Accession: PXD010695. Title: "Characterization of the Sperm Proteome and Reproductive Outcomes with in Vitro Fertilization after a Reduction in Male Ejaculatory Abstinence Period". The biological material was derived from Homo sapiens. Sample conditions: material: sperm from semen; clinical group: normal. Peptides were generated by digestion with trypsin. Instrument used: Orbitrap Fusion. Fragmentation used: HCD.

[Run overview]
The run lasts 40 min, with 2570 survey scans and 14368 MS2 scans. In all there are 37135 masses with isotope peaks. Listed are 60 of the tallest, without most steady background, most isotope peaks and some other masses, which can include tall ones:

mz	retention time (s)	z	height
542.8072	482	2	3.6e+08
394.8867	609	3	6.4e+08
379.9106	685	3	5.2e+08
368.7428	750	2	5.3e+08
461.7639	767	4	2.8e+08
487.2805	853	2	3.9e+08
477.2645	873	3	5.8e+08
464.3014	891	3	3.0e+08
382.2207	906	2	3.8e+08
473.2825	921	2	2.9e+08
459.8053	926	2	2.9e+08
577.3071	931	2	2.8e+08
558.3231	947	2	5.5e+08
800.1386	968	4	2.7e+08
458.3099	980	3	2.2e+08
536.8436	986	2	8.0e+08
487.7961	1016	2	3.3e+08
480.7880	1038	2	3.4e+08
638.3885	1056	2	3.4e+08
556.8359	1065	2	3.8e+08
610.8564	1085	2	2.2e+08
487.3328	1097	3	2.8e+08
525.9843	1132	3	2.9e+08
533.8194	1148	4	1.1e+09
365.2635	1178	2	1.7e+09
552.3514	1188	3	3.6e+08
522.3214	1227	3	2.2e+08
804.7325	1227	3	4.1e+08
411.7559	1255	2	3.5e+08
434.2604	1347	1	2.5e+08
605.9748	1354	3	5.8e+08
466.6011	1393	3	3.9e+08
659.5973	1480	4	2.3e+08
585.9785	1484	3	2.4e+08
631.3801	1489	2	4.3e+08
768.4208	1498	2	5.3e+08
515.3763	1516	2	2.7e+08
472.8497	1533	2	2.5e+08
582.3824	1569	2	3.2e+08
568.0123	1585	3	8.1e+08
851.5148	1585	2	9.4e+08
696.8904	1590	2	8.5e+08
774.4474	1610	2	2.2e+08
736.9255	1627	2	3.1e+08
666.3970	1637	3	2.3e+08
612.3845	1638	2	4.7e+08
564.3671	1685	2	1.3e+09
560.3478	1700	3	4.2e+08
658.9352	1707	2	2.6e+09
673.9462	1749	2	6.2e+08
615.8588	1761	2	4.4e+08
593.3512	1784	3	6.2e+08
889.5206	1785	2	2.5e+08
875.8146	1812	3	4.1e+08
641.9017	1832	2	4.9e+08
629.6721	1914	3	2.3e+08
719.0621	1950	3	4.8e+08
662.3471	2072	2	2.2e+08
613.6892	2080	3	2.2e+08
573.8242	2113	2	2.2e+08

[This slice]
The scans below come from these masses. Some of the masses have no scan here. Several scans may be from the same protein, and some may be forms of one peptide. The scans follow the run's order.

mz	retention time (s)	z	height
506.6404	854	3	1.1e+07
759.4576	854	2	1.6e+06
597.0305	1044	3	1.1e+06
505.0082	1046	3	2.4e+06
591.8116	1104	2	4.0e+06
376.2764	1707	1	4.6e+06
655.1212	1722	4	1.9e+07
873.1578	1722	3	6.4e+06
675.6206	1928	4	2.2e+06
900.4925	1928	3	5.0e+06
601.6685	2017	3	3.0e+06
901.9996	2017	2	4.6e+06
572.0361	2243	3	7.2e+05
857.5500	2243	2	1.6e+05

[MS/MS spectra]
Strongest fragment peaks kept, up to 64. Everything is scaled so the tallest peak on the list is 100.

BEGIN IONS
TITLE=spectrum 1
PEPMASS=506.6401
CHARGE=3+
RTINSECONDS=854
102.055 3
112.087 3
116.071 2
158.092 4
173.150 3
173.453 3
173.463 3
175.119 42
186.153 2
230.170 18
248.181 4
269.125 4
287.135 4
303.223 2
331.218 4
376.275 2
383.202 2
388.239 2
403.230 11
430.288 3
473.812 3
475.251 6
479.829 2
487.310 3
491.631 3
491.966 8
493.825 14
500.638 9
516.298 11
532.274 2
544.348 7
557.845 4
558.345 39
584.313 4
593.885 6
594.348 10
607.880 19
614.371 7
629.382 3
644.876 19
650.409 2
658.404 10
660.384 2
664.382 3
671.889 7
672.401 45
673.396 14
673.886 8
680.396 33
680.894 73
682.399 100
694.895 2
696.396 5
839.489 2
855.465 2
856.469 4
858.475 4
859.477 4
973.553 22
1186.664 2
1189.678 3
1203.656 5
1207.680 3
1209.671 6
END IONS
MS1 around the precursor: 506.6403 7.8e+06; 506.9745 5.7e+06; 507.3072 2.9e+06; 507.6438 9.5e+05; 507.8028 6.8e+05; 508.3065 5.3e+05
Matched peaks: 175.119 is y(1); 403.230 is y(3); 532.274 is y(4); 594.348 is y(8)(2+); 331.218 is b(1); 388.239 is b(2); 516.298 is b(3); 629.382 is b(4); 493.825 is b(5)(2+); 558.345 is b(6)(2+); 607.880 is b(7)(2+); 672.401 is b(8)(2+); 158.092 is y(1)-17; 287.135 is y(2)-17; 303.223 is a(1); 500.638 is precursor-18(3+); 102.055 is Imm-E; 112.087 is Imm-R-17; 230.170 is tag ion
Match: [TMT6plex]-TGQIK[TMT6plex]EVER - 0.99
Protein: Clathrin heavy chain 1 (CLTC, Q00610) (or a close relative)

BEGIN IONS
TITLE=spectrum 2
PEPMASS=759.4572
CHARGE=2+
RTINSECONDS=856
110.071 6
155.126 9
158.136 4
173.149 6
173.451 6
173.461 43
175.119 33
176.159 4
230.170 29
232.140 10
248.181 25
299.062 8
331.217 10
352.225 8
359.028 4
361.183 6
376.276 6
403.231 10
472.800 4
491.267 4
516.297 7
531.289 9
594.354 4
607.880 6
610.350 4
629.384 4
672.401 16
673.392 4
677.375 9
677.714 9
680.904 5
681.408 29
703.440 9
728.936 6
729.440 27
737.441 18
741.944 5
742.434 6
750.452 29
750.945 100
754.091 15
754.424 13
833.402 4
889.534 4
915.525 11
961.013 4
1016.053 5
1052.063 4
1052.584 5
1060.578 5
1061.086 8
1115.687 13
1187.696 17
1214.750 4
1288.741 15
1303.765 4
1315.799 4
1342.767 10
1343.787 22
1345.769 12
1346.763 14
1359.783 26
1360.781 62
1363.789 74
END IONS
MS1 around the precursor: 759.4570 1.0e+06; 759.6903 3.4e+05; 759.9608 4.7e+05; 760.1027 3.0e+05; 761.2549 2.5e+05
Same neutral mass as scan 1, in a different charge state and at about the same time. The peaks in common include scan 1's b(1), b(3), b(4), b(7)(2+), b(8)(2+), y(1), y(3) and y(8)(2+).
Matched peaks: 175.119 is y(1); 403.231 is y(3); 889.534 is y(5); 1187.696 is y(8); 594.354 is y(8)(2+); 331.217 is b(1); 516.297 is b(3); 629.384 is b(4); 1115.687 is b(6); 1214.750 is b(7); 607.880 is b(7)(2+); 1343.787 is b(8); 672.401 is b(8)(2+); 1315.799 is a(8); 750.452 is precursor-18(2+); 750.945 is precursor-17(2+); 230.170 is tag ion
Match: [TMT6plex]-TGQIK[TMT6plex]EVER - 0.99
Protein: Clathrin heavy chain 1 (CLTC, Q00610) (or a close relative)

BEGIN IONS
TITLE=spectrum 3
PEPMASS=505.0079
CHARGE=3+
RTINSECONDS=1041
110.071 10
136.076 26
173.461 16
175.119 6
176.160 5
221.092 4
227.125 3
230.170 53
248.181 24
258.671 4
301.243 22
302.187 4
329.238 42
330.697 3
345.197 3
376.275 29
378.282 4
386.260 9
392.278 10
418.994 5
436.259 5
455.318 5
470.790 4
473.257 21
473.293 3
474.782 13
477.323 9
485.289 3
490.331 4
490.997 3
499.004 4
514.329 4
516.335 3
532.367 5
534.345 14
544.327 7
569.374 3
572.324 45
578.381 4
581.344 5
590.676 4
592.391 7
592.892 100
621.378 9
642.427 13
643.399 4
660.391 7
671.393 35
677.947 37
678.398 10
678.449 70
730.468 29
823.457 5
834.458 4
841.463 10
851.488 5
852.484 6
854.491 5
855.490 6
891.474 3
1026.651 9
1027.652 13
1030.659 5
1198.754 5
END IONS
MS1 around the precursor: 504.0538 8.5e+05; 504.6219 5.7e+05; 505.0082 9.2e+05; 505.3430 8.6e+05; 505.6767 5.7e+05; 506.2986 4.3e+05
Matched peaks: 376.275 is y(1); 532.367 is y(3); 730.468 is y(5); 592.892 is y(7)(2+); 329.238 is b(1); 392.278 is b(3)(2+); 569.374 is b(7)(2+); 301.243 is a(1); 499.004 is precursor-18(3+); 230.170 is tag ion
Match: [TMT6plex]-VPK[TMT6plex]PTGVK[TMT6plex] - 0.90
Protein: Serine/threonine-protein kinase MRCK beta (CDC42BPB, Q9Y5S2)

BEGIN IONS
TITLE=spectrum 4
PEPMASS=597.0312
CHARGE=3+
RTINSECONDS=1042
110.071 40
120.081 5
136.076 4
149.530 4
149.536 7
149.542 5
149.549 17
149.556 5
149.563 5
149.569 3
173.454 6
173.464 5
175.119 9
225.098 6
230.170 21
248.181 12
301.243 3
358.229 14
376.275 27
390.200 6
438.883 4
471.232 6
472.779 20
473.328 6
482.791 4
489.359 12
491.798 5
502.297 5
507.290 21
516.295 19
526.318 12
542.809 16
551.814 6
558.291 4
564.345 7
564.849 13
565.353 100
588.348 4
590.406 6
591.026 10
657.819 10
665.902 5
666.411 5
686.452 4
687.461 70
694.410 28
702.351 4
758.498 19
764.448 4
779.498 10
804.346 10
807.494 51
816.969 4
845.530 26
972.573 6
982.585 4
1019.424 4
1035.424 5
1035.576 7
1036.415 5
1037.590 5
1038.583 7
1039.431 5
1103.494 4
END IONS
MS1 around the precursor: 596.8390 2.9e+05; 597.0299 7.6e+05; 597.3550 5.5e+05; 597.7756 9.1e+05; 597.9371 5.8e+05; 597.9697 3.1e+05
Matched peaks: 376.275 is y(1); 489.359 is y(2); 590.406 is y(3); 687.461 is y(4); 758.498 is y(5); 845.530 is y(6); 982.585 is y(7); 491.798 is y(7)(2+); 358.229 is b(1); 526.318 is b(3); 694.410 is b(5); 807.494 is b(6); 472.779 is b(7)(2+); 516.295 is b(8)(2+); 551.814 is b(9)(2+); 482.791 is y(7)-18(2+); 507.290 is b(8)-18(2+); 542.809 is b(9)-18(2+); 666.411 is a(5); 779.498 is a(6); 591.026 is precursor-18(3+); 225.098 is int HS; 110.071 is Imm-H; 230.170 is tag ion
Match: [TMT6plex]-QPAPAIHSAPTIK[TMT6plex] - 0.99
Protein: HEAT repeat-containing protein 5B (HEATR5B, Q9P2D3)

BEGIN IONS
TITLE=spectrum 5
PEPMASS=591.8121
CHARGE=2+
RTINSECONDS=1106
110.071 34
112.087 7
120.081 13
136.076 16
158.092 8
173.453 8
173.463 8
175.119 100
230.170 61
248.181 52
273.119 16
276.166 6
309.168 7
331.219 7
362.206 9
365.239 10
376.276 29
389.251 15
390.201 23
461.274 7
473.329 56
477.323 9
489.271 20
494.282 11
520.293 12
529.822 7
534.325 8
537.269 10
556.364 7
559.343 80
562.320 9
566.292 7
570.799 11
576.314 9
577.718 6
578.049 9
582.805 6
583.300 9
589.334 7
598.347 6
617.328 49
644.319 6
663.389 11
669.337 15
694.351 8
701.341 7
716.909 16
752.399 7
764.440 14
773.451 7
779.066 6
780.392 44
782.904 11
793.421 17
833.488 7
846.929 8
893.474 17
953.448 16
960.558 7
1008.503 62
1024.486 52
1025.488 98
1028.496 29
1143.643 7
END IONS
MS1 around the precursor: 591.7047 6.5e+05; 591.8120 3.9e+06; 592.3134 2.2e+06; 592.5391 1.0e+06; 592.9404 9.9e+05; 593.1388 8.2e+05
Matched peaks: 175.119 is y(1); 566.292 is y(4); 694.351 is y(5); 793.421 is y(6); 390.201 is b(1); 489.271 is b(2); 617.328 is b(3); 780.392 is b(4); 893.474 is b(5); 1008.503 is b(6); 158.092 is y(1)-17; 273.119 is y(2)-17; 362.206 is a(1); 461.274 is a(2); 589.334 is a(3); 752.399 is a(4); 582.805 is precursor-18(2+); 583.300 is precursor-17(2+); 112.087 is Imm-R-17; 136.076 is Imm-Y; 230.170 is tag ion
Match: [TMT6plex]-C[Carbamidomethyl]VQYLDR - 0.99
Protein: Vacuolar protein sorting-associated protein 4A (VPS4A, Q9UN37)

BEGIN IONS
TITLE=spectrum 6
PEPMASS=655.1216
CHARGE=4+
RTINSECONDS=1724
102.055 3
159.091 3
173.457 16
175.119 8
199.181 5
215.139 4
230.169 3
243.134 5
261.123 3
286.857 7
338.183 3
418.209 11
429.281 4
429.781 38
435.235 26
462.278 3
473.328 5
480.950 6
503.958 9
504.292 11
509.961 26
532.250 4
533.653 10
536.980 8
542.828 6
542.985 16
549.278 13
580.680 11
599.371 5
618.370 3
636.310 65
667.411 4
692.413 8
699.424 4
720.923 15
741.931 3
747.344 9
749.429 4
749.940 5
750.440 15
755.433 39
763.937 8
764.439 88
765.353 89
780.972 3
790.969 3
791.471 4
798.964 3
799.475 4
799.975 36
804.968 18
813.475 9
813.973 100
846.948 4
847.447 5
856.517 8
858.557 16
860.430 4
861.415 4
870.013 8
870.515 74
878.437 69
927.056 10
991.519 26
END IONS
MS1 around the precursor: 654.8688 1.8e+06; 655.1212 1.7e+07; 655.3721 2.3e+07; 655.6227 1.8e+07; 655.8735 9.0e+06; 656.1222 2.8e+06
Matched peaks: 175.119 is y(1); 338.183 is y(2); 435.235 is y(3); 549.278 is y(4); 636.310 is y(5); 765.353 is y(6); 878.437 is y(7); 991.519 is y(8); 858.557 is b(3); 429.781 is b(3)(2+); 286.857 is b(3)(3+); 542.828 is b(5)(2+); 599.371 is b(6)(2+); 692.413 is b(7)(2+); 720.923 is b(8)(2+); 480.950 is b(8)(3+); 764.439 is b(9)(2+); 509.961 is b(9)(3+); 813.973 is b(10)(2+); 542.985 is b(10)(3+); 870.515 is b(11)(2+); 580.680 is b(11)(3+); 927.056 is b(12)(2+); 618.370 is b(12)(3+); 418.209 is y(3)-17; 532.250 is y(4)-17; 747.344 is y(6)-18; 860.430 is y(7)-18; 861.415 is y(7)-17; 755.433 is b(9)-18(2+); 804.968 is b(10)-18(2+); 215.139 is int EL-28; 243.134 is int EL; 261.123 is int PY; 102.055 is Imm-E; 159.091 is Imm-W; 230.169 is tag ion
Match: [TMT6plex]-RK[TMT6plex]DPELWGSVLLESNPYR - 0.99
Protein: Clathrin heavy chain 1 (CLTC, Q00610)

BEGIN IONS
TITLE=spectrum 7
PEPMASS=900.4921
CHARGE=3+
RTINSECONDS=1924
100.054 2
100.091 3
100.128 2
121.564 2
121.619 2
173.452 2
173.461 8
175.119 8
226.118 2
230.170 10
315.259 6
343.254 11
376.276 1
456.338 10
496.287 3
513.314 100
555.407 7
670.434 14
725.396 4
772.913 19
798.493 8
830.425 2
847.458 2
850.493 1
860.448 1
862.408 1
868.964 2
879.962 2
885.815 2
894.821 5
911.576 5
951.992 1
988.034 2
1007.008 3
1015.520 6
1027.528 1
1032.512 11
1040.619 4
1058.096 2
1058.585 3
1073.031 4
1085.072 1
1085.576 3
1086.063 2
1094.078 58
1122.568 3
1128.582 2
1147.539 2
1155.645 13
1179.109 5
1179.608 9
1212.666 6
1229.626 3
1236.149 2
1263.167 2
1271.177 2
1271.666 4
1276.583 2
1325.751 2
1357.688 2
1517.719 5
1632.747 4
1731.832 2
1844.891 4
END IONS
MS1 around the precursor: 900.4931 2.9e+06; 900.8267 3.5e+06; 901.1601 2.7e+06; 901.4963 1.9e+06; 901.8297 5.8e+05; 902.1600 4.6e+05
Matched peaks: 175.119 is y(1); 513.314 is y(4); 725.396 is y(6); 772.913 is y(13)(2+); 830.425 is y(14)(2+); 1015.520 is y(17)(2+); 1073.031 is y(18)(2+); 1122.568 is y(19)(2+); 1179.109 is y(20)(2+); 343.254 is b(1); 456.338 is b(2); 555.407 is b(3); 670.434 is b(4); 798.493 is b(5); 911.576 is b(6); 1040.619 is b(7); 1155.645 is b(8); 1212.666 is b(9); 1325.751 is b(10); 988.034 is b(15)(2+); 1094.078 is b(17)(2+); 1263.167 is b(20)(2+); 496.287 is y(4)-17; 1027.528 is y(8)-17; 1128.582 is y(9)-17; 1229.626 is y(10)-17; 1357.688 is y(11)-17; 1007.008 is y(17)-17(2+); 1085.072 is b(17)-18(2+); 315.259 is a(1); 894.821 is precursor-17(3+); 226.118 is int PQ; 230.170 is tag ion; 1085.576 is b(17)-18(2+) isotope; 1179.608 is y(20)(2+) isotope
Match: [TMT6plex]-ILVDQIEDGIQTTYRPDPQLR - 0.99
Protein: Tripartite motif-containing protein 42 (TRIM42, Q8IWZ5)

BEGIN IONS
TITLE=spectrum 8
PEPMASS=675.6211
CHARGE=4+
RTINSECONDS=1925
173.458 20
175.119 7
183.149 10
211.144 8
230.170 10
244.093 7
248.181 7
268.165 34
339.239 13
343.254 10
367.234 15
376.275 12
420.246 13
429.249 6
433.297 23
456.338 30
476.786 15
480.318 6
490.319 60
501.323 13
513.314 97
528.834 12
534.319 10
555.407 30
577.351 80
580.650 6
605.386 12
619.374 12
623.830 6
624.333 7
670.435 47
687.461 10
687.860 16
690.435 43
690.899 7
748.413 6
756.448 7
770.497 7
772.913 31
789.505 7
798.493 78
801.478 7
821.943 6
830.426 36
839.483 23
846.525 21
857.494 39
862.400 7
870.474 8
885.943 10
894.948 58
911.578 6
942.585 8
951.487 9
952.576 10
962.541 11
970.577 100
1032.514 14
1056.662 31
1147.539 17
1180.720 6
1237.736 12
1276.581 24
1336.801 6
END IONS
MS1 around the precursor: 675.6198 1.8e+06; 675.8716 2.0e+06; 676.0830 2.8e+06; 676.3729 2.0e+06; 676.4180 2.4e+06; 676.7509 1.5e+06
Same neutral mass as scan 7, in a different charge state and at about the same time. Shared peaks include scan 7's b(3), b(4), b(5), b(6), y(1), y(4), y(13)(2+) and y(14)(2+).
Matched peaks: 175.119 is y(1); 513.314 is y(4); 623.830 is y(10)(2+); 687.860 is y(11)(2+); 772.913 is y(13)(2+); 830.426 is y(14)(2+); 894.948 is y(15)(2+); 951.487 is y(16)(2+); 343.254 is b(1); 456.338 is b(2); 555.407 is b(3); 670.435 is b(4); 798.493 is b(5); 911.578 is b(6); 885.943 is y(15)-18(2+); 770.497 is a(5); 230.170 is tag ion; 624.333 is y(10)(2+) isotope
Match: [TMT6plex]-ILVDQIEDGIQTTYRPDPQLR - 0.99
Protein: Tripartite motif-containing protein 42 (TRIM42, Q8IWZ5)
Probable co-eluting peptide: [TMT6plex]-GLTPTGTLPLGVLSGGK[TMT6plex], 3+, precursor 676.08. Ions: 376.275 is y(1); 433.297 is y(2); 490.319 is y(3); 501.323 is b(3); 577.351 is y(4); 690.435 is y(5); 756.448 is b(6); 789.505 is y(6); 846.525 is y(7); 857.494 is b(7); 970.577 is b(8); 1056.662 is y(9); 1180.720 is b(10); 1237.736 is b(11); 1336.801 is b(12)

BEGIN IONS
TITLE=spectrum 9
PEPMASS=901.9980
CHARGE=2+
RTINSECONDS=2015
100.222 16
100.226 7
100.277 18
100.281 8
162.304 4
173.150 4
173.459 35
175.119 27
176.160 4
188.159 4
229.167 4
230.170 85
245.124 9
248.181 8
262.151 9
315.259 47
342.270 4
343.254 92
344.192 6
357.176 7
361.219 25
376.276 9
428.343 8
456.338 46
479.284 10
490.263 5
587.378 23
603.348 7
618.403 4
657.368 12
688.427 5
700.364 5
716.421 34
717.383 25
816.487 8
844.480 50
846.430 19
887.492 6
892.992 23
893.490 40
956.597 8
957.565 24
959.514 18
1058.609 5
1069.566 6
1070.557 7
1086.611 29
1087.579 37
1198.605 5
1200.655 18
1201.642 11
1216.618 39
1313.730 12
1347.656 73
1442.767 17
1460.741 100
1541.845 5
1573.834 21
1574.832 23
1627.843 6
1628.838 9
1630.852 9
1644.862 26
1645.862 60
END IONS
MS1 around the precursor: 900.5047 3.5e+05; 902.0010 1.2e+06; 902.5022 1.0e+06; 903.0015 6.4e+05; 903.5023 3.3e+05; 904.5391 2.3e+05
Matched peaks: 175.119 is y(1); 262.151 is y(2); 361.219 is y(3); 490.263 is y(4); 603.348 is y(5); 717.383 is y(6); 846.430 is y(7); 959.514 is y(8); 1087.579 is y(9); 1216.618 is y(10); 1347.656 is y(11); 1460.741 is y(12); 343.254 is b(1); 456.338 is b(2); 587.378 is b(3); 716.421 is b(4); 844.480 is b(5); 957.565 is b(6); 1086.611 is b(7); 1200.655 is b(8); 1313.730 is b(9); 1442.767 is b(10); 1541.845 is b(11); 245.124 is y(2)-17; 344.192 is y(3)-17; 700.364 is y(6)-17; 1070.557 is y(9)-17; 1198.605 is y(10)-18; 315.259 is a(1); 428.343 is a(2); 688.427 is a(4); 816.487 is a(5); 1058.609 is a(7); 892.992 is precursor-18(2+); 893.490 is precursor-17(2+); 357.176 is int IEN; 230.170 is tag ion
Match: [TMT6plex]-IIMEQIENLEVSR - 0.99
Protein: Tripartite motif-containing protein 42 (TRIM42, Q8IWZ5)

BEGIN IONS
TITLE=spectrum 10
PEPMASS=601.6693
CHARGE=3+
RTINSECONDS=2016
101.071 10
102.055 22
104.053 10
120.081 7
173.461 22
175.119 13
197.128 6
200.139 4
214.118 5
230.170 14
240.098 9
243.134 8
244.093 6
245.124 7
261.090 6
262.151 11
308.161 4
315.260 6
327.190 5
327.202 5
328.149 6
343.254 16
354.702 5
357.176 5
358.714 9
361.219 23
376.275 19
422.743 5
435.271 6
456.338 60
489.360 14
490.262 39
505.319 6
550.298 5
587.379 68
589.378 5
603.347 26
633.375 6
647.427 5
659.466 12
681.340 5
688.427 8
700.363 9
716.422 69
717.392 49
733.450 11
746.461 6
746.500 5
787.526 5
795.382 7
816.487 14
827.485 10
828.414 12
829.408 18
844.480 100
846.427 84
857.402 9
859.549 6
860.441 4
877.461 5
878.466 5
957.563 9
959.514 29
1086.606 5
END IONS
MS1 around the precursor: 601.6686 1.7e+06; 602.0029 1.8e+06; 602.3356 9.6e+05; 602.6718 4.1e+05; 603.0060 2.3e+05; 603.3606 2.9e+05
The same neutral mass as scan 9, at another charge and at about the same time. The peaks in common include scan 9's y(1), y(2), y(3), y(4), y(5), y(6), y(7) and y(8).
Matched peaks: 175.119 is y(1); 262.151 is y(2); 361.219 is y(3); 490.262 is y(4); 603.347 is y(5); 717.392 is y(6); 846.427 is y(7); 959.514 is y(8); 343.254 is b(1); 456.338 is b(2); 587.379 is b(3); 716.422 is b(4); 844.480 is b(5); 957.563 is b(6); 1086.606 is b(7); 245.124 is y(2)-17; 700.363 is y(6)-17; 828.414 is y(7)-18; 829.408 is y(7)-17; 315.260 is a(1); 688.427 is a(4); 816.487 is a(5); 243.134 is int IE; 244.093 is int EN; 261.090 is int ME; 357.176 is int IEN; 101.071 is Imm-Q; 102.055 is Imm-E; 104.053 is Imm-M; 230.170 is tag ion
Match: [TMT6plex]-IIMEQIENLEVSR - 0.99
Protein: Tripartite motif-containing protein 42 (TRIM42, Q8IWZ5)

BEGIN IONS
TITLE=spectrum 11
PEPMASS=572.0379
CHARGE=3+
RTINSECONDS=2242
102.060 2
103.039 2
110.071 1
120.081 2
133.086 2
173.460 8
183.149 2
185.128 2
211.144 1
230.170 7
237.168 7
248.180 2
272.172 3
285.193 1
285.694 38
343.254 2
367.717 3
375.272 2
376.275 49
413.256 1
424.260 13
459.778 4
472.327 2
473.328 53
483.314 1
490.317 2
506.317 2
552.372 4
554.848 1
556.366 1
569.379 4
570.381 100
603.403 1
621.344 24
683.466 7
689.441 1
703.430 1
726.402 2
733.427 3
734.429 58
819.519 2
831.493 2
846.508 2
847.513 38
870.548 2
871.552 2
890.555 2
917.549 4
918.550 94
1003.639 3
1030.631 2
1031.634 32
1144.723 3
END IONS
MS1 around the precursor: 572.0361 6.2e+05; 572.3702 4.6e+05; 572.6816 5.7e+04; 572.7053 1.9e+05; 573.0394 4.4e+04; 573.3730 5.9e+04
Matched peaks: 376.275 is y(1); 473.328 is y(2); 237.168 is y(2)(2+); 570.381 is y(3); 285.694 is y(3)(2+); 683.466 is y(4); 343.254 is b(1); 506.317 is b(2); 621.344 is b(3); 734.429 is b(4); 847.513 is b(5); 918.550 is b(6); 1031.634 is b(7); 1144.723 is b(8); 552.372 is y(3)-18; 819.519 is a(5); 890.555 is a(6); 1003.639 is a(7); 183.149 is int LP-28; 185.128 is int LA; 211.144 is int LP; 230.170 is tag ion
Match: [TMT6plex]-LYDILALLPPK[TMT6plex] - 0.99
Protein: HEAT repeat-containing protein 5B (HEATR5B, Q9P2D3)

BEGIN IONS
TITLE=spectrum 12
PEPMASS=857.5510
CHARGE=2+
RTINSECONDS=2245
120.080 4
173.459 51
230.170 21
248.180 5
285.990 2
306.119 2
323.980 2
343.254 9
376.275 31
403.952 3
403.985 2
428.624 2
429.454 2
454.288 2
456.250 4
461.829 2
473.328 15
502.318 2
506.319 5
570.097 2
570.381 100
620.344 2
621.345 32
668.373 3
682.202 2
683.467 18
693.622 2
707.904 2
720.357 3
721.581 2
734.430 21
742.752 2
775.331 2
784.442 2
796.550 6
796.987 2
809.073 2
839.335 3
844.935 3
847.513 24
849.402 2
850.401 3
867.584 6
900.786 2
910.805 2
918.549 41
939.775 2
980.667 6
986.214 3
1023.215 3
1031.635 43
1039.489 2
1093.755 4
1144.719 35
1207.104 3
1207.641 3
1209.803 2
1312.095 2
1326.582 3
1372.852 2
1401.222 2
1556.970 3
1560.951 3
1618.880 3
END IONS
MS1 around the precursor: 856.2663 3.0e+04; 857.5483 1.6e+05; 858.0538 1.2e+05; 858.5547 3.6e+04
Same neutral mass as scan 11, at another charge and at about the same time. The peaks in common include scan 11's b(5), b(6), b(7), b(8), y(1), y(2), y(3) and y(4).
Matched peaks: 376.275 is y(1); 473.328 is y(2); 570.381 is y(3); 683.467 is y(4); 796.550 is y(5); 867.584 is y(6); 980.667 is y(7); 1093.755 is y(8); 343.254 is b(1); 506.319 is b(2); 621.345 is b(3); 734.430 is b(4); 847.513 is b(5); 918.549 is b(6); 1031.635 is b(7); 1144.719 is b(8); 230.170 is tag ion
Match: [TMT6plex]-LYDILALLPPK[TMT6plex] - 0.99
Protein: HEAT repeat-containing protein 5B (HEATR5B, Q9P2D3)

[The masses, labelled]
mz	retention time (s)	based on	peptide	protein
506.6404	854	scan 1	[TMT6plex]-TGQIK[TMT6plex]EVER	CLTC (or a close relative)
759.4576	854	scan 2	[TMT6plex]-TGQIK[TMT6plex]EVER	CLTC (or a close relative)
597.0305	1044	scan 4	[TMT6plex]-QPAPAIHSAPTIK[TMT6plex]	HEATR5B
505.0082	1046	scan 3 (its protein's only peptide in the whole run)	[TMT6plex]-VPK[TMT6plex]PTGVK[TMT6plex]	CDC42BPB (rests on one peptide)
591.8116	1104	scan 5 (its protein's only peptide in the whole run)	[TMT6plex]-C[Carbamidomethyl]VQYLDR	VPS4A (rests on one peptide)
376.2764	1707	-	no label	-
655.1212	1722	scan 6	[TMT6plex]-RK[TMT6plex]DPELWGSVLLESNPYR	CLTC
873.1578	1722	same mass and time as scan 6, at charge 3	[TMT6plex]-RK[TMT6plex]DPELWGSVLLESNPYR	CLTC
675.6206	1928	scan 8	[TMT6plex]-ILVDQIEDGIQTTYRPDPQLR	TRIM42
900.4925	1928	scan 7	[TMT6plex]-ILVDQIEDGIQTTYRPDPQLR	TRIM42
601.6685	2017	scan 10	[TMT6plex]-IIMEQIENLEVSR	TRIM42
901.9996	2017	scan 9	[TMT6plex]-IIMEQIENLEVSR	TRIM42
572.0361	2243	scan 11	[TMT6plex]-LYDILALLPPK[TMT6plex]	HEATR5B
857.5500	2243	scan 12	[TMT6plex]-LYDILALLPPK[TMT6plex]	HEATR5B

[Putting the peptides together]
- Scans 1, 2 and 6: 2 peptides of Clathrin heavy chain 1 (CLTC, Q00610). These scans cover residues 738-746 and 950-967 of its 1675 residues. 1 of the peptides could also come from a close relative.
- Scans 4, 11 and 12: 2 peptides of HEAT repeat-containing protein 5B (HEATR5B, Q9P2D3). These scans cover residues 673-683 and 2053-2065 of its 2071 residues.
- Scans 7, 8, 9 and 10: 2 peptides of Tripartite motif-containing protein 42 (TRIM42, Q8IWZ5). These scans cover residues 393-405 and 448-468 of its 723 residues.